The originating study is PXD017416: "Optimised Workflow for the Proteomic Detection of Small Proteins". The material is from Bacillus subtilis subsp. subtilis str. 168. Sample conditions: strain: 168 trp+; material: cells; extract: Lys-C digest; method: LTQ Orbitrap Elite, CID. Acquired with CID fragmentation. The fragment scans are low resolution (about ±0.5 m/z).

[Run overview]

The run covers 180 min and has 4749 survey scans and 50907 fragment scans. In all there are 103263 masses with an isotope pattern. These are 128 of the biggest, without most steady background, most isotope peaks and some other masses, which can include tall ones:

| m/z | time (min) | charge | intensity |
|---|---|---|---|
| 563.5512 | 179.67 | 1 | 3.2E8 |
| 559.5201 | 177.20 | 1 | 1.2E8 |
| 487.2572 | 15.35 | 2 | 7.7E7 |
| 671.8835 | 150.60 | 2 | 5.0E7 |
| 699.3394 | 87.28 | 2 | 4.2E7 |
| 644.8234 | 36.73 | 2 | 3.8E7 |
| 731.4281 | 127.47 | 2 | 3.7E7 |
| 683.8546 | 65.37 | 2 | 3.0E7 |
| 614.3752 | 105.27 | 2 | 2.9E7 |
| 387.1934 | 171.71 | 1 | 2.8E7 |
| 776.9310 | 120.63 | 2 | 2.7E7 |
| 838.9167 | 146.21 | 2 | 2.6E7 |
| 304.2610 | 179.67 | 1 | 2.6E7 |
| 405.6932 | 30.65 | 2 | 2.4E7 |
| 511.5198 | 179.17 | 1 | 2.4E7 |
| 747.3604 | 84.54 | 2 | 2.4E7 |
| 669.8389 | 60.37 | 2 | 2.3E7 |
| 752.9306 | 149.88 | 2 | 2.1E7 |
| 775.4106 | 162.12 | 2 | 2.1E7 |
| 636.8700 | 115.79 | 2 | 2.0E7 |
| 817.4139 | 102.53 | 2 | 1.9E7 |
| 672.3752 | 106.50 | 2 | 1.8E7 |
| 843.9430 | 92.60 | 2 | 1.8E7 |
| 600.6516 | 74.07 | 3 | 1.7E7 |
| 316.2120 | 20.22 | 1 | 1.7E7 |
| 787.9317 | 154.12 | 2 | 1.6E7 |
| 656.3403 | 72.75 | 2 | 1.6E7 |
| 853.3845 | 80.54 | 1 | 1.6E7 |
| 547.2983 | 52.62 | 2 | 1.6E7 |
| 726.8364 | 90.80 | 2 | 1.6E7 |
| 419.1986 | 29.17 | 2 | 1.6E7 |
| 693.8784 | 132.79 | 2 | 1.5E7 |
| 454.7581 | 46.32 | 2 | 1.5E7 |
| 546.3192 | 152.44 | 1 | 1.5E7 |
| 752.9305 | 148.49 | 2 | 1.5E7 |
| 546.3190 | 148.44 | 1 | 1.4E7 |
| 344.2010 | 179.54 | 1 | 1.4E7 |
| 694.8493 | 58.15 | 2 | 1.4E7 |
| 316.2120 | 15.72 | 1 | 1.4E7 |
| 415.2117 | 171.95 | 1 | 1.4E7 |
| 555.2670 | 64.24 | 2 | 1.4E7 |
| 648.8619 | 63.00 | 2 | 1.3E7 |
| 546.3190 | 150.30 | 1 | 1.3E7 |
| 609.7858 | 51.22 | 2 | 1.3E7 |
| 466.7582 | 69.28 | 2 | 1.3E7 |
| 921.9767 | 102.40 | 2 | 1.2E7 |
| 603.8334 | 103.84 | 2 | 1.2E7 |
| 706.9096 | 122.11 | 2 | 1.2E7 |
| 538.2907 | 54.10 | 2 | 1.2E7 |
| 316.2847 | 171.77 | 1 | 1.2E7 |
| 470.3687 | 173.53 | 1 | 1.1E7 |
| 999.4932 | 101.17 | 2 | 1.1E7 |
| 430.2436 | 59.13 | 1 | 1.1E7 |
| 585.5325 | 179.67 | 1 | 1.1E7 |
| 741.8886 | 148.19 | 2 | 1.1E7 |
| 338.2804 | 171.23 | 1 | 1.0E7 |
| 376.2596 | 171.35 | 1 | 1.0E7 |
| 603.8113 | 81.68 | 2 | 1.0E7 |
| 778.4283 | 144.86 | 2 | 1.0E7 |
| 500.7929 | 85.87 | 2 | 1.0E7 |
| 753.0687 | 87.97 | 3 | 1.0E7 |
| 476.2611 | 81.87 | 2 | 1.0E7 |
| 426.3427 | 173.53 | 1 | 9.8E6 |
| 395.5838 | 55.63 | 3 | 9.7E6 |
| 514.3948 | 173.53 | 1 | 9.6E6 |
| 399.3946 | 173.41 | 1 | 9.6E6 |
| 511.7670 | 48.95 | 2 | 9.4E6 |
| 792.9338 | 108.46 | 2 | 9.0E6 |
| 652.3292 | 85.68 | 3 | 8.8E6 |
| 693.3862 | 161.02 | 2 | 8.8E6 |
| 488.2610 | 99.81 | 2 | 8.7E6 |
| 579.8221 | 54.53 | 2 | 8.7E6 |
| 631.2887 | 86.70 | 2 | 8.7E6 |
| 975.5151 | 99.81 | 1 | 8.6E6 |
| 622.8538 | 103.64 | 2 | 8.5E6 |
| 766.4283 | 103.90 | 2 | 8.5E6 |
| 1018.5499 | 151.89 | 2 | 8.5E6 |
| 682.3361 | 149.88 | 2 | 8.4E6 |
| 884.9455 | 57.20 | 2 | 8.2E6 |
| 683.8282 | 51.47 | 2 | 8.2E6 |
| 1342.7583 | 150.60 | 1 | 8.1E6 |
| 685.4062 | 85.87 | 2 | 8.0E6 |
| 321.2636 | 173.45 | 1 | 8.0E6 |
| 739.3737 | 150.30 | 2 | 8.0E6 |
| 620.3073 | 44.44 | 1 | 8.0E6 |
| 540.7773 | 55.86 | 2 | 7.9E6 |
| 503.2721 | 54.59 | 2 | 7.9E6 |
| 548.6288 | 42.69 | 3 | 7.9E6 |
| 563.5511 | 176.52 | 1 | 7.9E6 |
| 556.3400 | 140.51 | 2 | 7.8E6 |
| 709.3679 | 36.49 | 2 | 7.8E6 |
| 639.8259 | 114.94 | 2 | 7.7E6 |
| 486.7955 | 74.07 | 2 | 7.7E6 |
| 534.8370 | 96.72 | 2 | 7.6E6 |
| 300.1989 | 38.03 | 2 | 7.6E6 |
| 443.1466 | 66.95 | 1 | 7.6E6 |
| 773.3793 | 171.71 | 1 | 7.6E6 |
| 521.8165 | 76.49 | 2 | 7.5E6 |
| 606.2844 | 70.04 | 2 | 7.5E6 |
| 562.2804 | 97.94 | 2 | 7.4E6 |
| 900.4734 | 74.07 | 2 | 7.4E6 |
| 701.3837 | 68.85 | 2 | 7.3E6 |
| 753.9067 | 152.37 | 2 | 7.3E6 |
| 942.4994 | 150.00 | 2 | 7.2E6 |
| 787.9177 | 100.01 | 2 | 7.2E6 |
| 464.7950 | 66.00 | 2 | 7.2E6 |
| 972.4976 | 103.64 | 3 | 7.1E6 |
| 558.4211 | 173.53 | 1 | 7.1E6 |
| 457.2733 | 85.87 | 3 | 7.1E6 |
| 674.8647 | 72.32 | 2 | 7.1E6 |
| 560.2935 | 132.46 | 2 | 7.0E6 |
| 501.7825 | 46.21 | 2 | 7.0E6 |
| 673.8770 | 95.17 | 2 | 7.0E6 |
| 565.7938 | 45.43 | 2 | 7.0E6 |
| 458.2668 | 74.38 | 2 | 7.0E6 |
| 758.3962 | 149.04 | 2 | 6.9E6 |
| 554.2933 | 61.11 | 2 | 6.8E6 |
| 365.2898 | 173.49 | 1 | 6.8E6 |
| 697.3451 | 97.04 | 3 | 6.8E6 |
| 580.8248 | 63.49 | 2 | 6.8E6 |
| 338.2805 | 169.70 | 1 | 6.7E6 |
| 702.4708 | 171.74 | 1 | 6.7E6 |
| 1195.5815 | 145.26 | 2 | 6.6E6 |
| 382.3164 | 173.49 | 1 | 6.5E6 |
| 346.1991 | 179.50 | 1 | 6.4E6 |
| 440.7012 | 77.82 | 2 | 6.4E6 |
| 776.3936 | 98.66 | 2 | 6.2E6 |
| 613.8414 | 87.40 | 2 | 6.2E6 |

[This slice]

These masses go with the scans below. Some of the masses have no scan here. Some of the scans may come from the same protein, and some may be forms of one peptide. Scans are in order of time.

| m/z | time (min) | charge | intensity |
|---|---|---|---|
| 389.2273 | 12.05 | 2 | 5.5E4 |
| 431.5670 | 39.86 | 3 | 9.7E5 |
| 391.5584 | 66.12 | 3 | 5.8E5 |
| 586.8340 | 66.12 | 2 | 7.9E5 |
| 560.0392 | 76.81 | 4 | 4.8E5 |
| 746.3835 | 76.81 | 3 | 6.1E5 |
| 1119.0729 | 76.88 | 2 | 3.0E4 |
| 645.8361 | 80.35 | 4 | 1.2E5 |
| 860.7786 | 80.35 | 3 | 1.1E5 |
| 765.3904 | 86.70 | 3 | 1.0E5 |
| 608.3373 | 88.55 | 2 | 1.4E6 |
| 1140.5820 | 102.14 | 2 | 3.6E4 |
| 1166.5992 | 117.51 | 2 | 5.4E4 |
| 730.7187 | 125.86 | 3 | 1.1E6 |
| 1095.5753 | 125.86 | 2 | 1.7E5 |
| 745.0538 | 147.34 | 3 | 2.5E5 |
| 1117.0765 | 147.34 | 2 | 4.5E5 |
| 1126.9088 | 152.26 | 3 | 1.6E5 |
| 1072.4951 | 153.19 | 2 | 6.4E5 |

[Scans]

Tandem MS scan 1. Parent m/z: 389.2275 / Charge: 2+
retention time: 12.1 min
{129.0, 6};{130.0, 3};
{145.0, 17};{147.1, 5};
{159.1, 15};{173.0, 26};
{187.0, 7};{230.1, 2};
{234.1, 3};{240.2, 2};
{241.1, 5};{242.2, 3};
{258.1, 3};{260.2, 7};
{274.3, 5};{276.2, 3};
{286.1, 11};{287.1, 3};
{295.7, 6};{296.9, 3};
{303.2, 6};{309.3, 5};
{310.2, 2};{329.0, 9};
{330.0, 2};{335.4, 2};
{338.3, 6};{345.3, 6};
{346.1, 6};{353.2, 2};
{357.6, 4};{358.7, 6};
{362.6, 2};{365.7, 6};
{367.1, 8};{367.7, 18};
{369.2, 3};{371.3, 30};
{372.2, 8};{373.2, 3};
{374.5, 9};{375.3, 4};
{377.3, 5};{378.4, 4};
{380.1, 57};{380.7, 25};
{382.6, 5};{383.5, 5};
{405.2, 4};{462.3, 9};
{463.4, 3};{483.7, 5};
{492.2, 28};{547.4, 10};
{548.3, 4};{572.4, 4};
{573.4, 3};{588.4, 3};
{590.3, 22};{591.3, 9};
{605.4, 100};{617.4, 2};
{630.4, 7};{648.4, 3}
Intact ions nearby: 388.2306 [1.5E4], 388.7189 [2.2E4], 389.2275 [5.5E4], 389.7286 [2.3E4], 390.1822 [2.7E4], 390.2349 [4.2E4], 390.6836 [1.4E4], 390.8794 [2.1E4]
Sequence: TALSK[Carbamyl]SK
ID confidence: likely
Not ruled out: TALSKSK[Carbamyl] [unlikely]
Localization is not certain.
Protein: Ornithine aminotransferase (rocD, P38021)
Fragment ions, assuming the first:
a2	145.0
y1	147.1
b2	173.0
y2	234.1
a3	258.1
b3	286.1
precursor-H2O 2+	380.1
y3	405.2
y4	492.2
y5	605.4

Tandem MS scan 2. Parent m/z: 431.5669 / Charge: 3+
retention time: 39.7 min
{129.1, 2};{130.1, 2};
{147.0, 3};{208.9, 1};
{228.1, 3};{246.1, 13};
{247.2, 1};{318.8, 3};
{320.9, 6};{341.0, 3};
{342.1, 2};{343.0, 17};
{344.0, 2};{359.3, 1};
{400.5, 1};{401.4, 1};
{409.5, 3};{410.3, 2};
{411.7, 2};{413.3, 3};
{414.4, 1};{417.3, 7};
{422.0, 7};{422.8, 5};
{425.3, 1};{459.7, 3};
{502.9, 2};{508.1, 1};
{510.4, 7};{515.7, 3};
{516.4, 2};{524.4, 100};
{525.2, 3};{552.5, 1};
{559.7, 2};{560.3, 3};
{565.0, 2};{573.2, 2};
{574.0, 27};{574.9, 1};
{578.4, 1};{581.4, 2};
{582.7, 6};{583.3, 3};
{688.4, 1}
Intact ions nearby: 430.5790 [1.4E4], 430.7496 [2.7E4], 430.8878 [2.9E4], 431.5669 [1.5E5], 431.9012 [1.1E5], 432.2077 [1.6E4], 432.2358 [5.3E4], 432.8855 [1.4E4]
Sequence: [Carbamyl]-AARRWAYEVK
ID confidence: likely
Protein: Ornithine aminotransferase (rocD, P38021), if the peptide is right
Fragment ions:
y1-H2O	129.1
y1	147.0
y2-H2O	228.1
y2	246.1
b5 2+	343.0
b7 2+	459.7
b8 2+	524.4
b9 2+	574.0

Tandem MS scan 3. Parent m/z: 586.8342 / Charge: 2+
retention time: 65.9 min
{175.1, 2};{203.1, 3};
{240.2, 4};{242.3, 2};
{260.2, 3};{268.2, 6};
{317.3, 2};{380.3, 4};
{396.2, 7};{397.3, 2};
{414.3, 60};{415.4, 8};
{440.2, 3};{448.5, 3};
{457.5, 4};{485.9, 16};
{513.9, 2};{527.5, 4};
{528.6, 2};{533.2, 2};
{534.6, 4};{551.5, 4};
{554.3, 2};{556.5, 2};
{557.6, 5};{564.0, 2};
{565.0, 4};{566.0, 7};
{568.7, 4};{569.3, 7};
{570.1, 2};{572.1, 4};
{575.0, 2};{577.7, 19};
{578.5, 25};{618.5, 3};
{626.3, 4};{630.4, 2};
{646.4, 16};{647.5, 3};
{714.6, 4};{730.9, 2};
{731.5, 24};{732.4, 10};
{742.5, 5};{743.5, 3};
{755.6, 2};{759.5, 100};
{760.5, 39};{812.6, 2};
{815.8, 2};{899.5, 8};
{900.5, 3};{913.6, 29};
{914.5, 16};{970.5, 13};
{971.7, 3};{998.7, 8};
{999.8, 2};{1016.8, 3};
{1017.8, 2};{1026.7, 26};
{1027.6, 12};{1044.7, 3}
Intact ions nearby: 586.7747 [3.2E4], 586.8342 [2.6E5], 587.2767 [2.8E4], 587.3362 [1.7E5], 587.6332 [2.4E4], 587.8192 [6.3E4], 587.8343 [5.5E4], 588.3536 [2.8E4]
Sequence: RGFGPMLPGIK
ID confidence: confident
Protein: Ornithine aminotransferase (rocD, P38021)
Fragment ions:
y2-H2O	242.3
y2	260.2
y3	317.3
y4	414.3
y4 isotope	415.4
y5	527.5
precursor-H2O 2+	577.7
b6	646.4
b6 isotope	647.5
a7	731.5
b7-NH3	742.5
b7	759.5
b7 isotope	760.5
b9	913.6
b9 isotope	914.5
y10	1016.8
y10 isotope	1017.8
b10	1026.7
b10 isotope	1027.6

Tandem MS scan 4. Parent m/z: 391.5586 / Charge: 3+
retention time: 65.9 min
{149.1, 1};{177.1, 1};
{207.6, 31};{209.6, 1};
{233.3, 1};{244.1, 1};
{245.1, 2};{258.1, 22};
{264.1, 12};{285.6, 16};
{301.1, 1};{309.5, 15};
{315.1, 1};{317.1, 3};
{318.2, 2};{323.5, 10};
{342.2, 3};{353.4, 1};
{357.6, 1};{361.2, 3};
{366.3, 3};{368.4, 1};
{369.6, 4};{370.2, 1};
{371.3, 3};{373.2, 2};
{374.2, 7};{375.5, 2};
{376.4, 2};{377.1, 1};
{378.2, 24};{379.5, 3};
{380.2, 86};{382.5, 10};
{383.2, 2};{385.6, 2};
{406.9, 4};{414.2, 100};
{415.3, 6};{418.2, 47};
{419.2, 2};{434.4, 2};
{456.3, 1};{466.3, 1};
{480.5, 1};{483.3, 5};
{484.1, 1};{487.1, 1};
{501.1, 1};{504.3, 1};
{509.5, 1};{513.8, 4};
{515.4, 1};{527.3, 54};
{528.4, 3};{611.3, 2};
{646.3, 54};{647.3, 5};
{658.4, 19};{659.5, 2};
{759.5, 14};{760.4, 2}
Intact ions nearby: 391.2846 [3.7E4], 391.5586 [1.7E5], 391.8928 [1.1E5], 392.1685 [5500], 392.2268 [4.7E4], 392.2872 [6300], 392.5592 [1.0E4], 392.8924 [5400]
Same neutral mass as scan 3, in a different charge state and at about the same time. The peaks in common include that scan's b6, b7, y3, y4 and y5.
Sequence: RGFGPMLPGIK
ID confidence: confident
Protein: Ornithine aminotransferase (rocD, P38021)
Fragment ions:
y4 2+	207.6
b5 2+	258.1
y5 2+	264.1
y3	317.1
b6 2+	323.5
b3	361.2
b7-H2O 2+	371.3
y7 2+	378.2
b7 2+	380.2
precursor-H2O 3+	385.6
y8 2+	406.9
y4	414.2
y4 isotope	415.3
b4	418.2
b4 isotope	419.2
b10 2+	513.8
y5	527.3
y5 isotope	528.4
b6	646.3
b6 isotope	647.3
y6	658.4
y6 isotope	659.5
b7	759.5
b7 isotope	760.4

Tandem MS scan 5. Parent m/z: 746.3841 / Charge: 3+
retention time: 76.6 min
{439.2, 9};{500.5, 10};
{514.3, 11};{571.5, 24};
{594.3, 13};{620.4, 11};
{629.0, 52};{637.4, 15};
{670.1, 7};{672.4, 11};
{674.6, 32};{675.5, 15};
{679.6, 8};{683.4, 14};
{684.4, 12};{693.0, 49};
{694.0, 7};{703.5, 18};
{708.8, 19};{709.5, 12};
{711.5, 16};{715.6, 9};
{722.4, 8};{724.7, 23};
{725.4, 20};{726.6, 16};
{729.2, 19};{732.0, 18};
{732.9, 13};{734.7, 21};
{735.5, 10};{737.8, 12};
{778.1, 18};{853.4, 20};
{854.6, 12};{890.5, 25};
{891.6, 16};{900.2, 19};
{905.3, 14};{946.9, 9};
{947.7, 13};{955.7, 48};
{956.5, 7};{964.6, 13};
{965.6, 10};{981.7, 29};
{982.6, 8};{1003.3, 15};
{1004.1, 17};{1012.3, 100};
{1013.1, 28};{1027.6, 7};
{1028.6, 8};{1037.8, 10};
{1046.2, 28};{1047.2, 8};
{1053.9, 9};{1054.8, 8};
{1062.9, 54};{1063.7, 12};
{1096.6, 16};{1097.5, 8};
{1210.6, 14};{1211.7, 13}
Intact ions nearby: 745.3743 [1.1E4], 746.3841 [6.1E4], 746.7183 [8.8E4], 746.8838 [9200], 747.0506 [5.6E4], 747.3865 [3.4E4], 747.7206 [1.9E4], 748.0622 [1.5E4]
Sequence: ITLTSRAFHNDQLGPFYEK
ID confidence: confident
Protein: Ornithine aminotransferase (rocD, P38021)
Fragment ions:
y3	439.2
b9 2+	514.3
b10 2+	571.5
b11 2+	629.0
b6	672.4
y11 2+	674.6
y5	683.4
b12 2+	693.0
b7-H2O	725.4
b14 2+	778.1
y7	853.4
y7 isotope	854.6
b8	890.5
b8 isotope	891.6
b16 2+	900.2
y15 2+	905.3
y16 2+	955.7
b17 2+ or y8	981.7
y17 2+	1012.3
b9	1027.6
b18 2+	1046.2
y18 2+	1062.9
y9	1096.6
y9 isotope	1097.5
y10	1210.6

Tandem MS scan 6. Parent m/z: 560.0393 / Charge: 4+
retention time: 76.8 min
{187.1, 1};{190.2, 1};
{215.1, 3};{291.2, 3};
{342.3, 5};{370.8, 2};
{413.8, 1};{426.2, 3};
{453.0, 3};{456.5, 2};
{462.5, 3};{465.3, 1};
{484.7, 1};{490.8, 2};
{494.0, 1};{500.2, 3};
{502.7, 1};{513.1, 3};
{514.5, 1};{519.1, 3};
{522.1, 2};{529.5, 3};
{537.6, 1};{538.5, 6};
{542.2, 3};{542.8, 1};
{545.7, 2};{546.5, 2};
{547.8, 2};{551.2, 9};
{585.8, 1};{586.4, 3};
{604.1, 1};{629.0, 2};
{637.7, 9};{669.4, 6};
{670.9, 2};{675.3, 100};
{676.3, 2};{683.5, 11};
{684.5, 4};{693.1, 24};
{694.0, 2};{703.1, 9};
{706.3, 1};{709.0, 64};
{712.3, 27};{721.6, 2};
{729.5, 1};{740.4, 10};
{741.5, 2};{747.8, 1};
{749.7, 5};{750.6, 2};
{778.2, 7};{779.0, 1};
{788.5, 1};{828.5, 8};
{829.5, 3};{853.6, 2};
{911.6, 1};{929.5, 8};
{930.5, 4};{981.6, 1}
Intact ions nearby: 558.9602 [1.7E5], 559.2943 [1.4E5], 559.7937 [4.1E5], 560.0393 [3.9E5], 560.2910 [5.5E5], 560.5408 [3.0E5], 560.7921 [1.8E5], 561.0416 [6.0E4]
The same neutral mass as scan 5, at another charge and at about the same time. Recurring here: that scan's b12 2+, b14 2+ and y5.
Sequence: ITLTSRAFHNDQLGPFYEK
ID confidence: confident
Protein: Ornithine aminotransferase (rocD, P38021)
Fragment ions:
b2	215.1
y5 2+	342.3
y4	586.4
y16 3+	637.7
y17 3+	675.3
y5	683.5
y5 isotope	684.5
b12 2+	693.1
y18-H2O 3+ or y18-NH3 3+	703.1
y18 3+	709.0
y6	740.4
y6 isotope	741.5
b13 2+	749.7
b14 2+	778.2

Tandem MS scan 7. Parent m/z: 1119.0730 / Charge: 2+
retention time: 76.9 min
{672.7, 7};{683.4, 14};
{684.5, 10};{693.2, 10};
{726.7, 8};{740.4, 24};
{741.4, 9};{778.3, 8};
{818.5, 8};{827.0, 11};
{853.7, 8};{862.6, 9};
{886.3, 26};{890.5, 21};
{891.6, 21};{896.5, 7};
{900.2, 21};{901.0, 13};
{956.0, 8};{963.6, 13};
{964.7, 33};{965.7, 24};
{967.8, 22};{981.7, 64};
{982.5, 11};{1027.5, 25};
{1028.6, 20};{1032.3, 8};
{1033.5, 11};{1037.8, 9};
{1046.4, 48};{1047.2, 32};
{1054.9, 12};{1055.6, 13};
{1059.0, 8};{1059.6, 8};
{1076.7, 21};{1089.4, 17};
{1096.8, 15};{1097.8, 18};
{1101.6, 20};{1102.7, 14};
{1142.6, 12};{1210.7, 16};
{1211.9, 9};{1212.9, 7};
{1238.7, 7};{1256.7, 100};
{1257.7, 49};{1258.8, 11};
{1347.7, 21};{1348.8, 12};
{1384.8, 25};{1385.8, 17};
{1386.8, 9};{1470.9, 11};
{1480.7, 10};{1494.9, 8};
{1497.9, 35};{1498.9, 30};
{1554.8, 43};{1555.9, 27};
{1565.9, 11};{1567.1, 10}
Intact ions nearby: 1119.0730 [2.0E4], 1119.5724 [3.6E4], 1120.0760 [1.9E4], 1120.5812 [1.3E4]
Same neutral mass as scan 5, in a different charge state and at about the same time. The peaks in common include scan 5's b6, b8, b16 2+, b18 2+, y5, y7, y9 and y10.
Sequence: ITLTSRAFHNDQLGPFYEK
ID confidence: confident
Protein: Ornithine aminotransferase (rocD, P38021)
Fragment ions:
b6	672.7
y5	683.4
y6	740.4
y6 isotope	741.4
y7	853.7
a8	862.6
b8	890.5
b16 2+	900.2
y8 or b17 2+	981.7
b18 2+	1046.4
y9	1096.8
y10	1210.7
b11-H2O	1238.7
b11	1256.7
b11 isotope	1257.7
y11	1347.7
y11 isotope	1348.8
b12	1384.8
b12 isotope	1385.8
b13-NH3	1480.7
y12	1494.9
b13	1497.9
b13 isotope	1498.9
b14	1554.8
b14 isotope	1555.9
y13	1565.9
y13 isotope	1567.1

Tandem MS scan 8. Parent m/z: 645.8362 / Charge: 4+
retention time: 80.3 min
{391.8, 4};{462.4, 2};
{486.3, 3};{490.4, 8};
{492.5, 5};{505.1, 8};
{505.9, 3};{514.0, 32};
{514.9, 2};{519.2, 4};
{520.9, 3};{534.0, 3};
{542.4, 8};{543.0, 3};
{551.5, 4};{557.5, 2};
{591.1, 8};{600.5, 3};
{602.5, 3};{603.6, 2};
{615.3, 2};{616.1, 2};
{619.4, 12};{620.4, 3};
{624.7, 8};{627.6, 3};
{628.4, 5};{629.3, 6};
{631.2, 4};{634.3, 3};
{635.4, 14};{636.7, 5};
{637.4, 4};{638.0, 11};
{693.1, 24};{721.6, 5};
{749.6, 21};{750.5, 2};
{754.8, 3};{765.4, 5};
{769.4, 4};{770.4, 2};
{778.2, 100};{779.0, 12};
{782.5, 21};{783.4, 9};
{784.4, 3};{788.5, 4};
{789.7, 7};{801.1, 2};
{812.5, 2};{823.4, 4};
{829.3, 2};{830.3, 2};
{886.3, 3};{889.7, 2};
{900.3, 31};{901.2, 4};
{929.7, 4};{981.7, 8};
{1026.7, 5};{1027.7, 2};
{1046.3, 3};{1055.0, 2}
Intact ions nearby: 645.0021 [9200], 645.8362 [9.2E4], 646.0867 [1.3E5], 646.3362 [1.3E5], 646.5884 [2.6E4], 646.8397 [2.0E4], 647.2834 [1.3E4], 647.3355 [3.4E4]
Relative to scan 7, the neutral mass is about 343.18 Da heavier. The peaks in common include that scan's b16 2+ and b18 2+. Moved by the same mass: that scan's y5 to 1026.7 (y8 here).
Sequence: ITLTSRAFHNDQLGPFYEK[Carbamyl]TAK
ID confidence: probable
Not ruled out: ITLTSRAFHNDQLGPFYEKTAK[Carbamyl] [unlikely]
Localization is not certain.
Protein: Ornithine aminotransferase (rocD, P38021)
Fragment ions, assuming the first:
y4	490.4
y8 2+	514.0
y9 2+	542.4
y5	619.4
y5 isotope	620.4
b12 2+	693.1
b13 2+	749.6
b14 2+	778.2
y6	782.5
y6 isotope	783.4
b16 2+	900.3
y7	929.7
b17 2+	981.7
y8	1026.7
b18 2+	1046.3

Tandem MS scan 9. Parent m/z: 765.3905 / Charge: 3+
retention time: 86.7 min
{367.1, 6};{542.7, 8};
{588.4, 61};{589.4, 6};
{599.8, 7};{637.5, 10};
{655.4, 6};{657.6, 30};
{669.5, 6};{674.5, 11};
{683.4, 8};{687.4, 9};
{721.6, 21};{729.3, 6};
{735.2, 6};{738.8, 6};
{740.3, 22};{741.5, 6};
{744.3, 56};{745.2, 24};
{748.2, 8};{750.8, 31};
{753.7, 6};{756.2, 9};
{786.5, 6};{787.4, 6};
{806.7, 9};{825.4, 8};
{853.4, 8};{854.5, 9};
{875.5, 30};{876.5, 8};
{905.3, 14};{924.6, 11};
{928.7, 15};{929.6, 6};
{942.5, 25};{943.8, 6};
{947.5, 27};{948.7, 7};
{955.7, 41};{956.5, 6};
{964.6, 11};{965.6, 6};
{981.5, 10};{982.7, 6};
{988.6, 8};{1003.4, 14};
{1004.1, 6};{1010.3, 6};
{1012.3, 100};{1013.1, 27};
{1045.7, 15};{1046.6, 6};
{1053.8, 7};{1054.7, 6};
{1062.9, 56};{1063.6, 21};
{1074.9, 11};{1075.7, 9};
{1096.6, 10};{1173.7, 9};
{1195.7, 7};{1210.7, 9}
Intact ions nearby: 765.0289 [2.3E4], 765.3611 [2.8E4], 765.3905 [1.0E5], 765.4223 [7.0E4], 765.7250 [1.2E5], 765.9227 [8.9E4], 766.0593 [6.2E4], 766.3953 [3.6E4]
Against scan 7, the neutral mass is about 57.02 Da heavier. The peaks in common include scan 7's y5, y6, y7, y9 and y10. Moved by the same mass, divided by the ion's charge: scan 7's b6 to 729.3, b8 to 947.5, b16 2+ to 928.7, b18 2+ to 1074.9.
Sequence: [Carbamidomethyl]-ITLTSRAFHNDQLGPFYEK
ID confidence: probable
Protein: Ornithine aminotransferase (rocD, P38021)
Fragment ions:
b3-H2O	367.1
b9 2+	542.7
b10 2+	599.8
y16 3+	637.5
b11 2+	657.6
y11 2+	674.5
y5	683.4
b12 2+	721.6
b6	729.3
y6	740.3
y6 isotope	741.5
y12 2+	748.2
b14 2+	806.7
y7	853.4
y15 2+	905.3
b16 2+	928.7
b8	947.5
b8 isotope	948.7
y16 2+	955.7
y8	981.5
y8 isotope	982.7
b17 2+	1010.3
y17 2+	1012.3
y18 2+	1062.9
b18 2+	1074.9
y9	1096.6
y10	1210.7

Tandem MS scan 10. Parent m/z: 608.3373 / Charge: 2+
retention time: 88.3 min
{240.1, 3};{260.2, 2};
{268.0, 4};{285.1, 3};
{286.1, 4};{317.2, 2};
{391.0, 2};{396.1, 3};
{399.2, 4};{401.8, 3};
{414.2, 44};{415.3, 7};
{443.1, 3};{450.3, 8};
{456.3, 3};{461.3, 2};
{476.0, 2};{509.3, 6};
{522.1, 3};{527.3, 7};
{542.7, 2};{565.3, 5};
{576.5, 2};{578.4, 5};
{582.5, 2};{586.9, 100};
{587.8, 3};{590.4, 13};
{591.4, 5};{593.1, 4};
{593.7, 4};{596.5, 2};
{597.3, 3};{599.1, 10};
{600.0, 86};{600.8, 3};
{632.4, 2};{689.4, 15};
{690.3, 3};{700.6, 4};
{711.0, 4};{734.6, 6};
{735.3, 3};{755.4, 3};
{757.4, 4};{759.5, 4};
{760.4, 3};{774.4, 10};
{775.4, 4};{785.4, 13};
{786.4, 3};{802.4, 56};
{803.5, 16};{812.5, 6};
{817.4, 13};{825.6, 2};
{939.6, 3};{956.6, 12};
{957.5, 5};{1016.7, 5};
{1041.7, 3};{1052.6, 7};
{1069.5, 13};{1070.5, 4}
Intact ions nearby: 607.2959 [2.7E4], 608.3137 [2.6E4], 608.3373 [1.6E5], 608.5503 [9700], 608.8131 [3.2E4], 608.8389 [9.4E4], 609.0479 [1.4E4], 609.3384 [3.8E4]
Relative to scan 4, the neutral mass is about 43.01 Da heavier. Recurring here: scan 4's y3, y4 and y5. Shifted by that mass: scan 4's b4 to 461.3, b6 to 689.4, b7 to 802.4.
Sequence: [Carbamyl]-RGFGPMLPGIK
ID confidence: probable
Protein: Ornithine aminotransferase (rocD, P38021)
Fragment ions:
b2-NH3	240.1
y2	260.2
y3	317.2
y4	414.2
y4 isotope	415.3
b8 2+	450.3
b4	461.3
y5	527.3
precursor-H2O 2+	599.1
b6	689.4
b6 isotope	690.3
y7	755.4
a7	774.4
b7-NH3	785.4
b7-NH3 isotope	786.4
b7	802.4
b7 isotope	803.5
y8	812.5
b9	956.6
b9 isotope	957.5
y10	1016.7
b10-NH3	1052.6
b10	1069.5
b10 isotope	1070.5

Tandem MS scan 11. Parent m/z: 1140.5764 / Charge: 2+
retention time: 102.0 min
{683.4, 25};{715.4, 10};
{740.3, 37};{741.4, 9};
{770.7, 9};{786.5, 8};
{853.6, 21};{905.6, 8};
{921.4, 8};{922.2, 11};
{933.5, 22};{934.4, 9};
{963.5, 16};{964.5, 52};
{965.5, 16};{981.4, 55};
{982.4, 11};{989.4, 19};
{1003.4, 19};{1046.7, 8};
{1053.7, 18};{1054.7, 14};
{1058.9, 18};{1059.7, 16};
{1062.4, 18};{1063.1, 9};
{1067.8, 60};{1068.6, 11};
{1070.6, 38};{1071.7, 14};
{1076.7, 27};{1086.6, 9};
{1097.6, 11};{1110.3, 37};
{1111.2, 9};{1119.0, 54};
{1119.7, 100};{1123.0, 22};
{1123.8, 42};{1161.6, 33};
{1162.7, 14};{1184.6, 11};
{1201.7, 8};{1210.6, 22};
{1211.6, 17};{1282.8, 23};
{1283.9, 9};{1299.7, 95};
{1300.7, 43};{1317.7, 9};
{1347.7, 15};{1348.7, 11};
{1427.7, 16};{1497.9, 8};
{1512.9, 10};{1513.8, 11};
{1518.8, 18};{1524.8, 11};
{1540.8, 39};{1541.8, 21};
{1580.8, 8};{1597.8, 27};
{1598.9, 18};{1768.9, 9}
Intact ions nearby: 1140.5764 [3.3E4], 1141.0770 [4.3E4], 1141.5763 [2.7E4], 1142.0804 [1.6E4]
Against scan 9, this peptide measures about 14.01 Da lighter. The peaks in common include that scan's y5, y6, y7, y8 and y10. Shifted by that mass, divided by the ion's charge: that scan's b6 to 715.4, b8 to 933.5, b18 2+ to 1067.8.
Sequence: [Carbamyl]-ITLTSRAFHNDQLGPFYEK
ID confidence: likely
Protein: Ornithine aminotransferase (rocD, P38021), if the peptide is right
Fragment ions:
y5	683.4
b6	715.4
y6	740.3
y6 isotope	741.4
b7	786.5
y7	853.6
a8	905.6
b8	933.5
b8 isotope	934.4
y8-H2O	963.5
y8-NH3	964.5
y8-NH3 isotope	965.5
y8	981.4
y8 isotope	982.4
b18 2+	1067.8
b9	1070.6
b9 isotope	1071.7
b10	1184.6
y10	1210.6
y10 isotope	1211.6
b11	1299.7
b11 isotope	1300.7
y11	1347.7
y11 isotope	1348.7
b12	1427.7
b13	1540.8
b13 isotope	1541.8
b14-NH3	1580.8
b14	1597.8
b14 isotope	1598.9

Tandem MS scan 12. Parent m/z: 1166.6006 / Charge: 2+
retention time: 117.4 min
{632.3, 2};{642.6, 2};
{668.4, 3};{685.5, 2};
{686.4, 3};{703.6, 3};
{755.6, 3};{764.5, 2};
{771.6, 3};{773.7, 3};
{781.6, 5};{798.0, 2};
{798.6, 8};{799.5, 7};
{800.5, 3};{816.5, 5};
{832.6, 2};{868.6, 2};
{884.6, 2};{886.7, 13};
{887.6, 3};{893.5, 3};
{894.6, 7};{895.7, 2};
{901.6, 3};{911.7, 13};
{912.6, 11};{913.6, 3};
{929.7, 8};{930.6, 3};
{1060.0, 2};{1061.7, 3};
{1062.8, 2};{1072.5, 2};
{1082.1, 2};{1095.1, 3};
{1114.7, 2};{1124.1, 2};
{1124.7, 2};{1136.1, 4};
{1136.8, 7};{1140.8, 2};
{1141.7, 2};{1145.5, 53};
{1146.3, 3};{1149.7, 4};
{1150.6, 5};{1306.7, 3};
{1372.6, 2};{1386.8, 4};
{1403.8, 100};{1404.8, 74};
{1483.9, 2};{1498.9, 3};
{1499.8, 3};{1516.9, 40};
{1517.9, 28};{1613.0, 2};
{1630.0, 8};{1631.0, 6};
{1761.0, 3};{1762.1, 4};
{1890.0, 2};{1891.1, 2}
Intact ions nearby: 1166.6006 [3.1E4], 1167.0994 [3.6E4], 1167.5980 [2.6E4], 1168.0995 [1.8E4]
Sequence: [Carbamyl]-LTGKEMILPMNTGAEAVESAVK
ID confidence: possible
Not ruled out: LTGK[Carbamyl]EMILPMNTGAEAVESAVK [unlikely]
Localization is not certain.
Protein: Ornithine aminotransferase (rocD, P38021)
Fragment ions, assuming the first:
b6-NH3	686.4
b7-H2O	798.6
b7	816.5
y8	832.6
y9-NH3	886.7
y9-NH3 isotope	887.6
a8	901.6
b8-H2O	911.7
b8	929.7
b8 isotope	930.6
y11	1061.7
y11 isotope	1062.8
y13	1306.7
y14-NH3	1386.8
y14	1403.8
y14 isotope	1404.8
b14-NH3	1483.9
y15-H2O	1498.9
y15	1516.9
y15 isotope	1517.9
y17	1761.0
y18	1890.0
y18 isotope	1891.1

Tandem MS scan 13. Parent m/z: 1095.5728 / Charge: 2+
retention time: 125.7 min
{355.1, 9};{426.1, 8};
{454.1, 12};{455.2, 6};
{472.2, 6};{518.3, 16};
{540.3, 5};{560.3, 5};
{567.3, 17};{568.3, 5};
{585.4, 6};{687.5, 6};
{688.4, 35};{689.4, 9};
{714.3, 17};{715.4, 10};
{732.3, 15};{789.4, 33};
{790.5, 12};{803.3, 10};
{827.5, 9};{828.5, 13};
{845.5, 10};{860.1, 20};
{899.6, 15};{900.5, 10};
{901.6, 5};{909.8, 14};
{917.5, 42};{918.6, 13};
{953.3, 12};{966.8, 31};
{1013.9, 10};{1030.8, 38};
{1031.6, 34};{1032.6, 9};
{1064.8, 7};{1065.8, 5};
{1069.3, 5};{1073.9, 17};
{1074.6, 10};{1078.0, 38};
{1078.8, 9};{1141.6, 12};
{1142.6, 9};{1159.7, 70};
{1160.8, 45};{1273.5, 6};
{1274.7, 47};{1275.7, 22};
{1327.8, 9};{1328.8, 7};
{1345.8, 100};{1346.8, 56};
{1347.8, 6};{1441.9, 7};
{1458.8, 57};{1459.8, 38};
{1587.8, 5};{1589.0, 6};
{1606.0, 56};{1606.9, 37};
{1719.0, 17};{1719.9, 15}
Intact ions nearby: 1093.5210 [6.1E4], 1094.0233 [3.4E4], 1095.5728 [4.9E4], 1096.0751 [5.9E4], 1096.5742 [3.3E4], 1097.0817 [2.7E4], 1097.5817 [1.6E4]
Sequence: EENVLFIADEIQTGLGRTGK
ID confidence: confident
Protein: Ornithine aminotransferase (rocD, P38021)
Fragment ions:
b3-H2O	355.1
b4-H2O	454.1
b4	472.2
y5	518.3
b5-H2O	567.3
b5	585.4
y7	688.4
y7 isotope	689.4
b6-H2O	714.3
b6	732.3
y8	789.4
y8 isotope	790.5
y15 2+	803.3
b7-H2O	827.5
b7-NH3	828.5
b7	845.5
y16 2+	860.1
y9-H2O or b8-NH3	899.6
y17 2+	909.8
y9	917.5
y9 isotope	918.6
y18 2+	966.8
y10	1030.8
y11-H2O	1141.6
y11-H2O isotope	1142.6
y11	1159.7
y11 isotope	1160.8
b11	1273.5
y12	1274.7
y12 isotope	1275.7
y13-H2O	1327.8
y13	1345.8
y13 isotope	1346.8
y14-NH3	1441.9
y14	1458.8
y14 isotope	1459.8
y15-H2O	1587.8
y15-NH3	1589.0
y15	1606.0
y15 isotope	1606.9
y16	1719.0
y16 isotope	1719.9

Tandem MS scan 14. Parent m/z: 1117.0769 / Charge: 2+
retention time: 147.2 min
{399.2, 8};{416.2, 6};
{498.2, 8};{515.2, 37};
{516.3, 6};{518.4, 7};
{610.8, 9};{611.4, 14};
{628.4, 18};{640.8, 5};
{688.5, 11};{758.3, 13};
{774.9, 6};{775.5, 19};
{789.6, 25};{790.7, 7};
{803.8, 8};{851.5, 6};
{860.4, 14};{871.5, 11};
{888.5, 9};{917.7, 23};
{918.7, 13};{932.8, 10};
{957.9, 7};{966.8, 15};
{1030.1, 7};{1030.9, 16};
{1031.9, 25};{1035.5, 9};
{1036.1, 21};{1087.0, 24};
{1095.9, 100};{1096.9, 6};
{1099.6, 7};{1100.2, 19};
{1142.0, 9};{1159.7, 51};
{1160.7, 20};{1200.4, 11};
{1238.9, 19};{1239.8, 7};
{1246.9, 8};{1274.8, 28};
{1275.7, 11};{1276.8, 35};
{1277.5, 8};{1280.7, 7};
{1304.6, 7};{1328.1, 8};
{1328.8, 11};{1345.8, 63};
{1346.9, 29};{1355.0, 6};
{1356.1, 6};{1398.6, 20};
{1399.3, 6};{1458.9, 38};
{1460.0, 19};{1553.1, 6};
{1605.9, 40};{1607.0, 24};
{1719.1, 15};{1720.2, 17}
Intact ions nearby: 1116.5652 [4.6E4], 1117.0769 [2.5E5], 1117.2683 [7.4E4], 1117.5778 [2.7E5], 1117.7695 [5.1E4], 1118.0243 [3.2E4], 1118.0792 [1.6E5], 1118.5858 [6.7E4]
Relative to scan 13, the neutral mass is about 43.01 Da heavier. Recurring here: that scan's y12, y13, y14, y15, y15 2+, y16, y16 2+ and y18 2+. Shifted by that mass: scan 13's b4 to 515.2, b5 to 628.4, b6 to 775.5, b7 to 888.5.
Sequence: [Carbamyl]-EENVLFIADEIQTGLGRTGK
ID confidence: probable
Protein: Ornithine aminotransferase (rocD, P38021)
Fragment ions:
b3-NH3	399.2
b3	416.2
b4-NH3	498.2
b4	515.2
b4 isotope	516.3
y5	518.4
b5-NH3	611.4
b5	628.4
y7	688.5
b6	775.5
y8	789.6
y8 isotope	790.7
y15 2+	803.8
y16 2+	860.4
b7-NH3	871.5
b7	888.5
y9	917.7
y9 isotope	918.7
y18 2+	966.8
y11	1159.7
y11 isotope	1160.7
y12	1274.8
y12 isotope	1275.7
y13-NH3	1328.8
y13	1345.8
y13 isotope	1346.9
y14	1458.9
y14 isotope	1460.0
y15	1605.9
y15 isotope	1607.0
y16	1719.1
y16 isotope	1720.2

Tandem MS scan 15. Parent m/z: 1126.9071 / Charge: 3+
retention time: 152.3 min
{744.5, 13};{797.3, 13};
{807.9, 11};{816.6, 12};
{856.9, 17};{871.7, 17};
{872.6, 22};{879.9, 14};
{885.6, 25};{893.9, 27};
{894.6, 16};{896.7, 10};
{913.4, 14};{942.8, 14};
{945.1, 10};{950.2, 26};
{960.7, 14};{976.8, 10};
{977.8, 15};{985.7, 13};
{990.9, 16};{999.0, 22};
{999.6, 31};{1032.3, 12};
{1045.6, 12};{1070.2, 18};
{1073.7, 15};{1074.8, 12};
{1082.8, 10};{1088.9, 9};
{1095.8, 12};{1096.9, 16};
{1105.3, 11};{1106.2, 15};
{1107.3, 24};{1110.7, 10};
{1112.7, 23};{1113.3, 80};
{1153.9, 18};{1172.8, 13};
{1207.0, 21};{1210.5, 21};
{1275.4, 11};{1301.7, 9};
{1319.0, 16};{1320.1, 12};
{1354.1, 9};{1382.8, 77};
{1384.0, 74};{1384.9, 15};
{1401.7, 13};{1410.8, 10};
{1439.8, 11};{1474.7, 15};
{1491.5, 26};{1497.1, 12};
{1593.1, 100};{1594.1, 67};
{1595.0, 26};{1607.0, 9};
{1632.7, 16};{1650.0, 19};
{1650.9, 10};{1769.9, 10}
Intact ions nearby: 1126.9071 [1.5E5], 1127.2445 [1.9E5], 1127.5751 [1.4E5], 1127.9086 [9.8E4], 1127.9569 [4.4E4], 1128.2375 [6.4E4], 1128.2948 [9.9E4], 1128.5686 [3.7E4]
Sequence: no peptide assigned

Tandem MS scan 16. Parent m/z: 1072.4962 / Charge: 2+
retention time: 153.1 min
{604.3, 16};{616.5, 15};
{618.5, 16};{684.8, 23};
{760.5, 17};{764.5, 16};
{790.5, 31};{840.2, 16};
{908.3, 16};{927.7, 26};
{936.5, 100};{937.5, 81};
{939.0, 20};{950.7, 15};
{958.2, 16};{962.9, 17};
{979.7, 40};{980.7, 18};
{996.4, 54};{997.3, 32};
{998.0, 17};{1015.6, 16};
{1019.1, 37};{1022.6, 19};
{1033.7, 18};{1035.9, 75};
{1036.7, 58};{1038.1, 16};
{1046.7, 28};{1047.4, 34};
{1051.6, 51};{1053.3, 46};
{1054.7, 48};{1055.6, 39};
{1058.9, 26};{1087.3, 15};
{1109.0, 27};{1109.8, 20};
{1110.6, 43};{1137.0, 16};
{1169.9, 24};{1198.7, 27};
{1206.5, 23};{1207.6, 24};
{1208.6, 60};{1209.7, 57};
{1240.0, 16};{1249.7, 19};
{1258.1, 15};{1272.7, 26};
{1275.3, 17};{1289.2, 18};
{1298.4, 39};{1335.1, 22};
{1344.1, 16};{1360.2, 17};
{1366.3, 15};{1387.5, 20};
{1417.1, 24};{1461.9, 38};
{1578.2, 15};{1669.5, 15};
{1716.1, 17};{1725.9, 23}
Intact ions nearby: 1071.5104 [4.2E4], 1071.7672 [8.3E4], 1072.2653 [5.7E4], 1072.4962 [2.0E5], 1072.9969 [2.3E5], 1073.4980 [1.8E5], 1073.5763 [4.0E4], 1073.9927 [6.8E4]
Sequence: [Carbamyl]-TFAC[Carbamidomethyl]DWDGIVPDMYILGK
ID confidence: unlikely
Protein: Ornithine aminotransferase (rocD, P38021), if the peptide is right
Fragment ions:
y8	936.5
b8	996.4
b8 isotope	997.3
b10	1208.6
b10 isotope	1209.7

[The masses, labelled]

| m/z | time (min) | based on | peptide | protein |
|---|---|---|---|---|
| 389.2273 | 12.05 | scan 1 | TALSK[Carbamyl]SK (site uncertain) | rocD |
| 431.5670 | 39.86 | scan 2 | [Carbamyl]-AARRWAYEVK (uncertain) | rocD, if the peptide is right |
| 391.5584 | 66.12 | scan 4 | RGFGPMLPGIK | rocD |
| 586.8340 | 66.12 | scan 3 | RGFGPMLPGIK | rocD |
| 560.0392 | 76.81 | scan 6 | ITLTSRAFHNDQLGPFYEK | rocD |
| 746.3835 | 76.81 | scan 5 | ITLTSRAFHNDQLGPFYEK | rocD |
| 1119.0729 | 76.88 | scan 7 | ITLTSRAFHNDQLGPFYEK | rocD |
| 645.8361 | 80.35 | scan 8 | ITLTSRAFHNDQLGPFYEK[Carbamyl]TAK (site uncertain) | rocD |
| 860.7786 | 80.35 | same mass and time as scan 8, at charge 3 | ITLTSRAFHNDQLGPFYEK[Carbamyl]TAK (site uncertain) | rocD |
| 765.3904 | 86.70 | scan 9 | [Carbamidomethyl]-ITLTSRAFHNDQLGPFYEK | rocD |
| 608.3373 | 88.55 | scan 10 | [Carbamyl]-RGFGPMLPGIK | rocD |
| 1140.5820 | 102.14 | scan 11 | [Carbamyl]-ITLTSRAFHNDQLGPFYEK (uncertain) | rocD, if the peptide is right |
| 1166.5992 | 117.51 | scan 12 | [Carbamyl]-LTGKEMILPMNTGAEAVESAVK (site uncertain) | rocD |
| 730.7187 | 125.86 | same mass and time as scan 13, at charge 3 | EENVLFIADEIQTGLGRTGK | rocD |
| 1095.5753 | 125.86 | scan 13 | EENVLFIADEIQTGLGRTGK | rocD |
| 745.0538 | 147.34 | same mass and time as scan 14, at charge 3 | [Carbamyl]-EENVLFIADEIQTGLGRTGK | rocD |
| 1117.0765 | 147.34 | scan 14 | [Carbamyl]-EENVLFIADEIQTGLGRTGK | rocD |
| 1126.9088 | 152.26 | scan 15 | not assigned | - |
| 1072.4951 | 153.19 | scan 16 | [Carbamyl]-TFAC[Carbamidomethyl]DWDGIVPDMYILGK (only a guess) | rocD, if the peptide is right |

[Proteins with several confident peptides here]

- Scans 1, 3, 4, 5, 6, 7, 8, 9, 10, 12, 13 and 14: 6 peptides of Ornithine aminotransferase (rocD, P38021). These scans cover residues 2-8, 75-118, 162-172 and 221-240 of its 401 residues. Scans 2, 11 and 16 may belong here too.